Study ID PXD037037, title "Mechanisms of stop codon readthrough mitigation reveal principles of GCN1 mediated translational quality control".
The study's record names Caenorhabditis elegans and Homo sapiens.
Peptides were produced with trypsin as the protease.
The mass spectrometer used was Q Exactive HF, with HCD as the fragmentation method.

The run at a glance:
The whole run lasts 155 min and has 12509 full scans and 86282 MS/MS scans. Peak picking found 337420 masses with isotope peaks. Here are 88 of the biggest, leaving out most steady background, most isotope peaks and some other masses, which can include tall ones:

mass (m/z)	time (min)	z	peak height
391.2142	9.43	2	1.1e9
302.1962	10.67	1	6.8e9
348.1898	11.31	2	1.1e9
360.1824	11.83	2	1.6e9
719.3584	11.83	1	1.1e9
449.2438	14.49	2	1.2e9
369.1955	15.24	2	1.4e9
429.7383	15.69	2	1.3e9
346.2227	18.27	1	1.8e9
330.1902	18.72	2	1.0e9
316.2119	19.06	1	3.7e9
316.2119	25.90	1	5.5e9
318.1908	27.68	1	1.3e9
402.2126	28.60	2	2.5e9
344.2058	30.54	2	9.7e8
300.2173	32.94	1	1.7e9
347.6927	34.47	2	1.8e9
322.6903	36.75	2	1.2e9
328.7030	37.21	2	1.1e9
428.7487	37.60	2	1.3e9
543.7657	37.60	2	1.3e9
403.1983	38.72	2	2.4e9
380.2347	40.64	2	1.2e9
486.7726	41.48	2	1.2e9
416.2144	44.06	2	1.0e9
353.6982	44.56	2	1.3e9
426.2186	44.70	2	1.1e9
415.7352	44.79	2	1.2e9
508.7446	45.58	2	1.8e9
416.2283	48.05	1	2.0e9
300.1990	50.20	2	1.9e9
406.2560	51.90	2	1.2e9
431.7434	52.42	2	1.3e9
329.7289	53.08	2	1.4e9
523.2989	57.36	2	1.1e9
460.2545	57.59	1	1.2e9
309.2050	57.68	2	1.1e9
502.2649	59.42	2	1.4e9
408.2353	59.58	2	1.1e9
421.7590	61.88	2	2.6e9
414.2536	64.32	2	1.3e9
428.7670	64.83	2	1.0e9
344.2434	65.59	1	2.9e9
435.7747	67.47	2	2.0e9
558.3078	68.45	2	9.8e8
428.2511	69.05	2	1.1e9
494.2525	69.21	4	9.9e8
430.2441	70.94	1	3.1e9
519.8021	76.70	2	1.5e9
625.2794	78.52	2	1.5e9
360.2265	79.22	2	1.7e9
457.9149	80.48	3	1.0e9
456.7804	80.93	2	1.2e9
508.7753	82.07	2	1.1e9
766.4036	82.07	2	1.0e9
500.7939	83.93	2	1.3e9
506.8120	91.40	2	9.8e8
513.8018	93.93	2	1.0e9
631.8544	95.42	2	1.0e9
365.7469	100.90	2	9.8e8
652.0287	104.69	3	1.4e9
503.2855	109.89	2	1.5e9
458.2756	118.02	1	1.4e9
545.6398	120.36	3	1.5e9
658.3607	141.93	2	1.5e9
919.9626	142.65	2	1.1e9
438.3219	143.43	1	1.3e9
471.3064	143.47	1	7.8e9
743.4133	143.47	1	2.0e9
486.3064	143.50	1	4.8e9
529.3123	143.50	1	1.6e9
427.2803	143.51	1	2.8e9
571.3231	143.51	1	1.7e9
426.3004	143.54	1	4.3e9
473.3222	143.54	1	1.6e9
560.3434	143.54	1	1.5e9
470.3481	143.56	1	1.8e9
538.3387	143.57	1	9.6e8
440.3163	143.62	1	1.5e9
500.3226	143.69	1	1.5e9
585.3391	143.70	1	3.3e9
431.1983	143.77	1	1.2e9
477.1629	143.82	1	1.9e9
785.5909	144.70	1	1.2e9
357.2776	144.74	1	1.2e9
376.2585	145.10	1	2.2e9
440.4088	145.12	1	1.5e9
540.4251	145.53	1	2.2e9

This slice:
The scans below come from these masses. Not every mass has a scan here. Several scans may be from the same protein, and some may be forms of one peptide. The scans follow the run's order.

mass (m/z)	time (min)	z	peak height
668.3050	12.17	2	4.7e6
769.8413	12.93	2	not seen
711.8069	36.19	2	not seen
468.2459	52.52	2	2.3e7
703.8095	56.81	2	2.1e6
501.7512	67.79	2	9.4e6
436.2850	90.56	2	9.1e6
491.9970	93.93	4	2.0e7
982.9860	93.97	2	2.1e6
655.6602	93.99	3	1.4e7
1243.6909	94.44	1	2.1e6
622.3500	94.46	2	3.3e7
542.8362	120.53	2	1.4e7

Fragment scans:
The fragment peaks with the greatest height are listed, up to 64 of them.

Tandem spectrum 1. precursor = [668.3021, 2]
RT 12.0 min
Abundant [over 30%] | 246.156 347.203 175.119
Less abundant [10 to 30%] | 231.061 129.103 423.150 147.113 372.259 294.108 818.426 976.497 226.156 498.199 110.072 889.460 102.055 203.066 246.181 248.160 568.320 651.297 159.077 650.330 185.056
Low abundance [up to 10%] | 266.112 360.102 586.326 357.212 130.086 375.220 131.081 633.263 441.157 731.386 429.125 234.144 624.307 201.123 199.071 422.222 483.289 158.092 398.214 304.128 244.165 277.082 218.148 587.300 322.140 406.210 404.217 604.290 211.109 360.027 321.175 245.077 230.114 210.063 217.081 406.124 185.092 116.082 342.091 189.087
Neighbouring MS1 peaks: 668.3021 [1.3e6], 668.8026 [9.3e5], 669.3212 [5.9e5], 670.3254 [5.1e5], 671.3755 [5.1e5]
Peak assignments: 147.113: y1 +K; 372.259: y3 +PK; 731.386: y6 +TEE; 818.426: y7 +S; 889.460: y8 +A; 976.497: y9 +S; 231.061: b2 +DD; 360.102: b3 +E; 129.103: y1-H2O; 130.086: y1-NH3; 483.289: y4-H2O; 342.091: b3-H2O; 429.125: b4-H2O; 203.066: a2; 102.055: immonium E
Possible sequences:
- DDESASTEEPKK (confidence 99%)
From: Hypoxia up-regulated protein 1 (CELE_T14G8.3, Q22515)

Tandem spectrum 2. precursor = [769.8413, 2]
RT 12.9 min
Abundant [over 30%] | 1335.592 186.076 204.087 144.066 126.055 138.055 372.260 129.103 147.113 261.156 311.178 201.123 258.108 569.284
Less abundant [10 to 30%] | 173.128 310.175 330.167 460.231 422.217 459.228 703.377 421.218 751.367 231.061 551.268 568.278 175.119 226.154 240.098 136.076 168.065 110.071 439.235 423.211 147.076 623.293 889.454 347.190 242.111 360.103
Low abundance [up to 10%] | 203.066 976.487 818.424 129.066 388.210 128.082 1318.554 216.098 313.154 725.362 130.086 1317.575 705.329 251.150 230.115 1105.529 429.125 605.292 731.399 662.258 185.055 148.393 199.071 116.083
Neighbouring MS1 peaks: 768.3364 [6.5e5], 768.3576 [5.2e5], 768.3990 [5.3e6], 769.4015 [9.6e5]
Peak assignments: 147.113: y1 +K; 372.260: y3 +PK; 731.399: y6 +TEE; 818.424: y7 +S; 889.454: y8 +A; 976.487: y9 +S; 1105.529: y10 +E; 231.061: b2 +DD; 360.103: b3 +E; 129.103: y1-H2O; 130.086: y1-NH3; 429.125: b4-H2O; 203.066: a2; 138.055: HexNAc fragment; 144.066: HexNAc fragment; 168.065: HexNAc-2H2O; 186.076: HexNAc-H2O; 204.087: HexNAc; 1335.592: Y0
Possible sequences:
- DDESASTEEPKK and O-linked sugar of composition HexNAc1 (+203.079 Da), position not fixed by the fragments (confidence 90%)
From: Hypoxia up-regulated protein 1 (CELE_T14G8.3, Q22515)

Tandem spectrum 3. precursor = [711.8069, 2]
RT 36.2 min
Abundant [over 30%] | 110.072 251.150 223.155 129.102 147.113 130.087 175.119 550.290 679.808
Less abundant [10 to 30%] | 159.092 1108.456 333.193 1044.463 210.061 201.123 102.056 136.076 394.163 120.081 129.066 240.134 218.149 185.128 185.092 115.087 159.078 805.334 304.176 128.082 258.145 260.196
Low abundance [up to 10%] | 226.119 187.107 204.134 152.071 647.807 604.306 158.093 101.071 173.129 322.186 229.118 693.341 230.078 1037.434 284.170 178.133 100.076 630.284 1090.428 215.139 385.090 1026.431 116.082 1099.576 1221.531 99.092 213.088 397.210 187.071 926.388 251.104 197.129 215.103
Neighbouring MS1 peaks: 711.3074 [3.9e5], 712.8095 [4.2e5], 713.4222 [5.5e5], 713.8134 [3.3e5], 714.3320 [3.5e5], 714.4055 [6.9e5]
Peak assignments: 147.113: y1 +K; 333.193: y2 +W; 251.150: b2 +HL; 322.186: b3 +A; 1090.428: b9; 129.102: y1-H2O; 130.087: y1-NH3; 304.176: b3-H2O; 223.155: a2; 679.808: parent-CH4SO^2+; 102.056: immonium E; 110.072: immonium H; 159.092: immonium W
Possible sequences:
- HLAM(ox)EM(ox)SEEWK (confidence 90%)
From: 26S proteasome non-ATPase regulatory subunit 2 (rpn-1, Q9GZH5)

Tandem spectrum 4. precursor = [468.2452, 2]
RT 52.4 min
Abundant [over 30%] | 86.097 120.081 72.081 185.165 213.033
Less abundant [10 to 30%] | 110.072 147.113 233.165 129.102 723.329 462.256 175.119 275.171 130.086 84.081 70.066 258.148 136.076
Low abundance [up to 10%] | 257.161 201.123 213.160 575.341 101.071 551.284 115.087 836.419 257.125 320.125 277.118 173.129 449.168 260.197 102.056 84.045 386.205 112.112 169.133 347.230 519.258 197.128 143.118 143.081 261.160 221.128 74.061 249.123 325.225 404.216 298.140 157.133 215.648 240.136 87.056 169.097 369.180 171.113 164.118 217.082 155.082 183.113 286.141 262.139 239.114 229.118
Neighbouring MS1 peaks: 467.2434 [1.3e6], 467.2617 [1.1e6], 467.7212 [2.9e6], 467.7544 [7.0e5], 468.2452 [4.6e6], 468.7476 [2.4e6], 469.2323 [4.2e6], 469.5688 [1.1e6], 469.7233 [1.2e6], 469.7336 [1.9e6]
Peak assignments: 147.113: y1 +K; 275.171: y2 +Q; 404.216: y3 +E; 551.284: y4 +F; 723.329: y6 +GD; 836.419: y7 +L; 213.160: b2 +VL; 129.102: y1-H2O; 130.086: y1-NH3; 257.161: y2-H2O; 258.148: y2-NH3; 386.205: y3-H2O; 185.165: a2; 143.118: internal LG-CO; 171.113: internal LG; 249.123: internal FE-CO; 277.118: internal FE; 286.141: internal LGD; 320.125: internal GDF; 449.168: internal GDFE; 72.081: immonium V; 84.045: immonium E-H2O; 84.081: immonium K-NH3; 86.097: immonium L/I; 101.071: immonium Q; 102.056: immonium E; 120.081: immonium F
Possible sequences:
- VLGDFEQK (confidence 99%)
From: Hypoxia up-regulated protein 1 (CELE_T14G8.3, Q22515)

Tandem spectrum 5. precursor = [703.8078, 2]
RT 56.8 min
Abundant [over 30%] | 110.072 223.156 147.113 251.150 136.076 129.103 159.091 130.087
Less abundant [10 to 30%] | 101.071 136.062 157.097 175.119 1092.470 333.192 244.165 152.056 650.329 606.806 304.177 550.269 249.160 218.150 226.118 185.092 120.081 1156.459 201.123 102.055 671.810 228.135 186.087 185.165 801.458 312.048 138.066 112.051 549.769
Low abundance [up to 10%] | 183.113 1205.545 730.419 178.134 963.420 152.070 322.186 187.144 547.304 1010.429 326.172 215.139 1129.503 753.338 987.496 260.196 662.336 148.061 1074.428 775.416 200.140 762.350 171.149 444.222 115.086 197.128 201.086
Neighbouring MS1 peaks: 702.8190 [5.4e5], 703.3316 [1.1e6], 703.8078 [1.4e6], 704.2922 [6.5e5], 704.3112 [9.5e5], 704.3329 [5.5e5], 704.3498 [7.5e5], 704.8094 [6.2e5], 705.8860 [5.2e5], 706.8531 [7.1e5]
Peak assignments: 147.113: y1 +K; 333.192: y2 +W; 1156.459: y9; 251.150: b2 +HL; 322.186: b3 +A; 1074.428: b9; 129.103: y1-H2O; 130.087: y1-NH3; 444.222: y3-H2O; 1092.470: y9-CH4SO; 1205.545: y10-CH4SO; 304.177: b3-H2O; 1010.429: b9-CH4SO; 223.156: a2; 671.810: parent-CH4SO^2+; 102.055: immonium E; 110.072: immonium H; 159.091: immonium W
Possible sequences:
- HLAM(ox)EMSEEWK (confidence 50%)
- HLAMEM(ox)SEEWK (confidence 40%)
From: 26S proteasome non-ATPase regulatory subunit 2 (rpn-1, Q9GZH5)

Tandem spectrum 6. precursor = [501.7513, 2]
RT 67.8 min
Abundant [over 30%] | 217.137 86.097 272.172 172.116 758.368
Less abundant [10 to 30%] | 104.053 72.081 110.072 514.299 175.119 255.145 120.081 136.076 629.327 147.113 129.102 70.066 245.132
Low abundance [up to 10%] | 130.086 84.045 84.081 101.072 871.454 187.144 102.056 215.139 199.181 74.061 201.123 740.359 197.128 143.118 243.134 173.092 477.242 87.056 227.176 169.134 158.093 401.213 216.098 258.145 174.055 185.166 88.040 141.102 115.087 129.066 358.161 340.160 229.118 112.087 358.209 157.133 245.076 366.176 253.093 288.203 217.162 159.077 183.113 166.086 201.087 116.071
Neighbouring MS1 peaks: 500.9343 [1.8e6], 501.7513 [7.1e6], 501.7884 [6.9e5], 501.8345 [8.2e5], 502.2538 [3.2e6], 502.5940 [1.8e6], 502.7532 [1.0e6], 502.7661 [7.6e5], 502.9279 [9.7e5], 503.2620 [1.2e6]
Peak assignments: 175.119: y1 +R; 272.172: y2 +P; 401.213: y3 +E; 514.299: y4 +L; 629.327: y5 +D; 758.368: y6 +E; 871.454: y7 +I; 245.132: b2 +MI; 158.093: y1-NH3; 255.145: y2-NH3; 740.359: y6-H2O; 217.137: a2; 201.123: internal DL-CO; 215.139: internal IE-CO; 229.118: internal DL; 243.134: internal IE; 245.076: internal ED; 358.161: internal IED; 70.066: immonium P; 84.045: immonium E-H2O; 86.097: immonium L/I; 88.040: immonium D; 102.056: immonium E; 104.053: immonium M; 112.087: immonium R-NH3
Possible sequences:
- MIEDLEPR (confidence 99%)
From: Hypoxia up-regulated protein 1 (CELE_T14G8.3, Q22515)

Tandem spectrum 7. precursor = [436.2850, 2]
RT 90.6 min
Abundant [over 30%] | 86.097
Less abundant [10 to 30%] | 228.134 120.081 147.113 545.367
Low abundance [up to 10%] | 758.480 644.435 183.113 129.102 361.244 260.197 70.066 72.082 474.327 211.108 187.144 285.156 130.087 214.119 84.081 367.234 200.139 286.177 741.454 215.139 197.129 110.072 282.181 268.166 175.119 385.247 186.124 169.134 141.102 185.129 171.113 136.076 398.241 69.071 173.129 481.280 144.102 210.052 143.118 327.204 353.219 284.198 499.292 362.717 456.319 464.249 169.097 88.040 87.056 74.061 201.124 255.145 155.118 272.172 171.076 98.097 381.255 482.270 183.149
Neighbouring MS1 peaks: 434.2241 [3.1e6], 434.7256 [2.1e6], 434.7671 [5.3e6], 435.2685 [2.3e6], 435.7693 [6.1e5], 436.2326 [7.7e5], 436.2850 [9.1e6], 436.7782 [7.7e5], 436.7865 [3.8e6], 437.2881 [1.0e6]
Peak assignments: 147.113: y1 +K; 260.197: y2 +I; 361.244: y3 +T; 474.327: y4 +L; 545.367: y5 +A; 644.435: y6 +V; 758.480: y7 +N; 228.134: b2 +IN; 327.204: b3 +V; 398.241: b4 +A; 129.102: y1-H2O; 130.087: y1-NH3; 456.319: y4-H2O; 741.454: y7-NH3; 211.108: b2-NH3; 200.139: a2; 143.118: internal VA-CO; 171.113: internal VA; 185.129: internal AL; 186.124: internal NV-CO; 187.144: internal LT-CO; 197.129: internal LT-H2O; 214.119: internal NV; 215.139: internal LT; 268.166: internal ALT-H2O; 284.198: internal VAL; 285.156: internal NVA; 286.177: internal ALT; 385.247: internal VALT; 72.082: immonium V; 74.061: immonium T; 84.081: immonium K-NH3; 86.097: immonium L/I; 87.056: immonium N
Possible sequences:
- INVALTIK (confidence 99%)
From: Hypoxia up-regulated protein 1 (CELE_T14G8.3, Q22515)

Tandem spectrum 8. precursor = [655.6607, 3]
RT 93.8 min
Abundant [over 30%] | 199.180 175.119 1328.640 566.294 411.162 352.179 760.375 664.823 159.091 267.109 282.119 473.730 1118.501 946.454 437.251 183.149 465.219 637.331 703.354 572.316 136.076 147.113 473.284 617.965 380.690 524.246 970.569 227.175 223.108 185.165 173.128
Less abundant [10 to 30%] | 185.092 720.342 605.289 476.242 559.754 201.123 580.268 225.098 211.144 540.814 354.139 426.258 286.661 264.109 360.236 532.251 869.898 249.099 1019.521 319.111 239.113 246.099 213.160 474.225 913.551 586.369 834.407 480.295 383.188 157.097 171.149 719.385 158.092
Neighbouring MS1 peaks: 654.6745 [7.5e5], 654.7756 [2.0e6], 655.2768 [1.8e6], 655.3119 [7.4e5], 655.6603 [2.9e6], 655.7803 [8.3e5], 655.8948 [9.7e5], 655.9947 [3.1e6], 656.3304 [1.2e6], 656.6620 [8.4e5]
Peak assignments: 175.119: y1 +R; 437.251: y3 +YV; 566.294: y4 +E; 703.354: y5 +H; 352.179: y5^2+; 760.375: y6 +G; 380.690: y6^2+; 946.454: y7 +W; 473.730: y7^2+; 1118.501: y9 +GD; 559.754: y9^2+; 1328.640: y11 +PI; 664.823: y11^2+; 869.898: y15^2+; 580.268: y15^3+; 617.965: y16^3+ +L; 227.175: b2 +IL; 637.331: b6; 1019.521: b10; 158.092: y1-NH3; 465.219: y7-NH3^2+; 720.342: y12-H2O^2+; 199.180: a2; 183.149: internal PI-CO; 211.144: internal PI; 225.098: internal SH; 239.113: internal HE-CO; 249.099: internal HE-H2O; 264.109: internal GSH-H2O; 267.109: internal HE; 282.119: internal GSH; 354.139: internal SHE; 411.162: internal GSHE; 136.076: immonium Y; 159.091: immonium W
Possible sequences:
- ILGSHEPIGDWGHEYVR (confidence 99%)
From: 26S proteasome non-ATPase regulatory subunit 2 (rpn-1, Q9GZH5)

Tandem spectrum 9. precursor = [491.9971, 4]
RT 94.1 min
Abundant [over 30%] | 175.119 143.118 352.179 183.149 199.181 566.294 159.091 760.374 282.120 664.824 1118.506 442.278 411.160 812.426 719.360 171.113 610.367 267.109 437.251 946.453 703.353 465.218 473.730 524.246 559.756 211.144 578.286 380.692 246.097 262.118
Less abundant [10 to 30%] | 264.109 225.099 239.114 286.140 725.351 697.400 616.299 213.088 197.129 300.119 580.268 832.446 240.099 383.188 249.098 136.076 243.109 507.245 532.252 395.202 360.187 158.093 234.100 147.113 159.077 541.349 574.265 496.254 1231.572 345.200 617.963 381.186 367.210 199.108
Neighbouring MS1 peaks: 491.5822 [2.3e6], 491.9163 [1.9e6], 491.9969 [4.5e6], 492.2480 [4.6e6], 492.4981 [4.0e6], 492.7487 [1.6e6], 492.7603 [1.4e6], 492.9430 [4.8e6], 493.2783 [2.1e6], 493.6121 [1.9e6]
Same neutral mass as scan 8, at another charge and at about the same time. The peaks in common include scan 8's y6^2+, y7, y7^2+, y9, y9^2+, y11^2+, y15^3+ and y16^3+.
Peak assignments: 175.119: y1 +R; 437.251: y3 +YV; 566.294: y4 +E; 703.353: y5 +H; 352.179: y5^2+; 760.374: y6 +G; 380.692: y6^2+; 946.453: y7 +W; 473.730: y7^2+; 1118.506: y9 +GD; 559.756: y9^2+; 616.299: y10^2+ +I; 664.824: y11^2+ +P; 532.252: y13^3+ +HE; 580.268: y15^3+ +GS; 617.963: y16^3+ +L; 158.093: y1-NH3; 465.218: y7-NH3^2+; 199.181: a2; 143.118: internal LG-CO; 171.113: internal LG; 183.149: internal PI-CO; 211.144: internal PI; 225.099: internal SH; 239.114: internal HE-CO; 249.098: internal HE-H2O; 264.109: internal GSH-H2O; 267.109: internal HE; 282.120: internal GSH; 286.140: internal IGD; 395.202: internal LGSH; 411.160: internal GSHE; 136.076: immonium Y; 159.091: immonium W
Possible sequences:
- ILGSHEPIGDWGHEYVR (confidence 99%)
From: 26S proteasome non-ATPase regulatory subunit 2 (rpn-1, Q9GZH5)

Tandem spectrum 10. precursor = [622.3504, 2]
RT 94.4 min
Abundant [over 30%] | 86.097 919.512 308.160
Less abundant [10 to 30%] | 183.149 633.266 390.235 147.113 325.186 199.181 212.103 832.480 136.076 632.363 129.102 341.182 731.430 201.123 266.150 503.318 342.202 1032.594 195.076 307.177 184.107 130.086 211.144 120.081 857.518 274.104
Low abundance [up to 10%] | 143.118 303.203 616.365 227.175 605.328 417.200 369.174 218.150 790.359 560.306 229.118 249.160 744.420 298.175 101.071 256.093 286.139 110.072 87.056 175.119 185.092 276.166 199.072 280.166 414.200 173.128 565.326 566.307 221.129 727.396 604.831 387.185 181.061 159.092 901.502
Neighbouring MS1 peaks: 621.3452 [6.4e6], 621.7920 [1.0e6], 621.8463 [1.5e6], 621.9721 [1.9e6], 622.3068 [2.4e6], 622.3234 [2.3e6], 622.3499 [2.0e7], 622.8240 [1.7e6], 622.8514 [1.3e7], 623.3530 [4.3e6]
Peak assignments: 147.113: y1 +K; 303.203: y3 +GV; 390.235: y4 +S; 503.318: y5 +I; 632.363: y6 +E; 731.430: y7 +V; 832.480: y8 +T; 919.512: y9 +S; 1032.594: y10 +L; 565.326: y11^2+ +P; 212.103: b2 +NP; 325.186: b3 +L; 129.102: y1-H2O; 130.086: y1-NH3; 901.502: y9-H2O; 195.076: b2-NH3; 307.177: b3-H2O; 308.160: b3-NH3; 87.056: a1; 184.107: a2; 173.128: internal LS-CO; 183.149: internal PL-CO; 201.123: internal LS; 211.144: internal PL; 229.118: internal VE; 280.166: internal PLS-H2O; 298.175: internal PLS; 342.202: internal VEI; 387.185: internal EISG; 417.200: internal STVE; 86.097: immonium L/I
Possible sequences:
- NPLSTVEISGVK (confidence 99%)
From: Hypoxia up-regulated protein 1 (CELE_T14G8.3, Q22515)

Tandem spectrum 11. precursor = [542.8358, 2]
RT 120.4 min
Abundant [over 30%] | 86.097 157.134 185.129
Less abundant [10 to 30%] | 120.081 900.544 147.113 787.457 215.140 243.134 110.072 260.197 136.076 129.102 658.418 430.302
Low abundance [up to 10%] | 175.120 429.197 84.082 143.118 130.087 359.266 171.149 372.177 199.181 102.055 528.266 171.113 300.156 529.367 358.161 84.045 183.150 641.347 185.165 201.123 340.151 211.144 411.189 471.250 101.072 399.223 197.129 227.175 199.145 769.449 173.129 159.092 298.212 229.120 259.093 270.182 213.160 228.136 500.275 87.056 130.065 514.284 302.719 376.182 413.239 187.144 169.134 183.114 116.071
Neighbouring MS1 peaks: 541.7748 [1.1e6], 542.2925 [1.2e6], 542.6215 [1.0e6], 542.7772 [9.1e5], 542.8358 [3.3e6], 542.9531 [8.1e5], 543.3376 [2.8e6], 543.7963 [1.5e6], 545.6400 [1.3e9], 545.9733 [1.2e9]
Peak assignments: 147.113: y1 +K; 260.197: y2 +L; 359.266: y3 +V; 430.302: y4 +A; 529.367: y5 +V; 658.418: y6 +E; 787.457: y7 +E; 900.544: y8 +L; 185.129: b2 +AI; 298.212: b3 +L; 129.102: y1-H2O; 130.087: y1-NH3; 769.449: y7-H2O; 157.134: a2; 143.118: internal VA-CO; 171.113: internal VA; 185.165: internal VL-CO; 199.181: internal IL-CO; 201.123: internal EV-CO; 213.160: internal VL; 215.140: internal LE-CO; 227.175: internal IL; 229.120: internal EV; 243.134: internal LE; 259.093: internal EE; 270.182: internal VAV; 300.156: internal EVA; 340.151: internal EEV-H2O; 358.161: internal EEV; 372.177: internal LEE; 399.223: internal EVAV; 429.197: internal EEVA; 84.045: immonium E-H2O; 84.082: immonium K-NH3; 86.097: immonium L/I; 102.055: immonium E
Possible sequences:
- AILEEVAVLK (confidence 99%)
From: Hypoxia up-regulated protein 1 (CELE_T14G8.3, Q22515)

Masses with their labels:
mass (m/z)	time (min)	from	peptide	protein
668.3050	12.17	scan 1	DDESASTEEPKK	Hypoxia up-regulated protein 1 (Q22515)
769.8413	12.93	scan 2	DDESASTEEPKK plus O-linked sugar of composition HexNAc1 (+203.079 Da), site not determined	Hypoxia up-regulated protein 1 (Q22515)
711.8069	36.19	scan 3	HLAM(ox)EM(ox)SEEWK	rpn-1
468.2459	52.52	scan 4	VLGDFEQK	Hypoxia up-regulated protein 1 (Q22515)
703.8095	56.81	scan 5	HLAM(ox)EMSEEWK (site uncertain)	rpn-1
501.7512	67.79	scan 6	MIEDLEPR	Hypoxia up-regulated protein 1 (Q22515)
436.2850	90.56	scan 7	INVALTIK	Hypoxia up-regulated protein 1 (Q22515)
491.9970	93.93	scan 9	ILGSHEPIGDWGHEYVR	rpn-1
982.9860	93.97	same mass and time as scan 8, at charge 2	ILGSHEPIGDWGHEYVR	rpn-1
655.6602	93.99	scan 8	ILGSHEPIGDWGHEYVR	rpn-1
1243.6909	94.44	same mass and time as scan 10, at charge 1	NPLSTVEISGVK	Hypoxia up-regulated protein 1 (Q22515)
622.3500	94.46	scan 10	NPLSTVEISGVK	Hypoxia up-regulated protein 1 (Q22515)
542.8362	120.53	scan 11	AILEEVAVLK	Hypoxia up-regulated protein 1 (Q22515)

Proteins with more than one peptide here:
- Scans 1, 2, 4, 6, 7, 10 and 11: 6 peptides of Hypoxia up-regulated protein 1 (CELE_T14G8.3, Q22515). These scans cover residues 343-350, 488-499, 625-632, 652-659, 701-710 and 901-912 of its 921 residues.
- Scans 3, 5, 8 and 9: 2 peptides of 26S proteasome non-ATPase regulatory subunit 2 (rpn-1, Q9GZH5). These scans cover residues 132-159 of its 981 residues.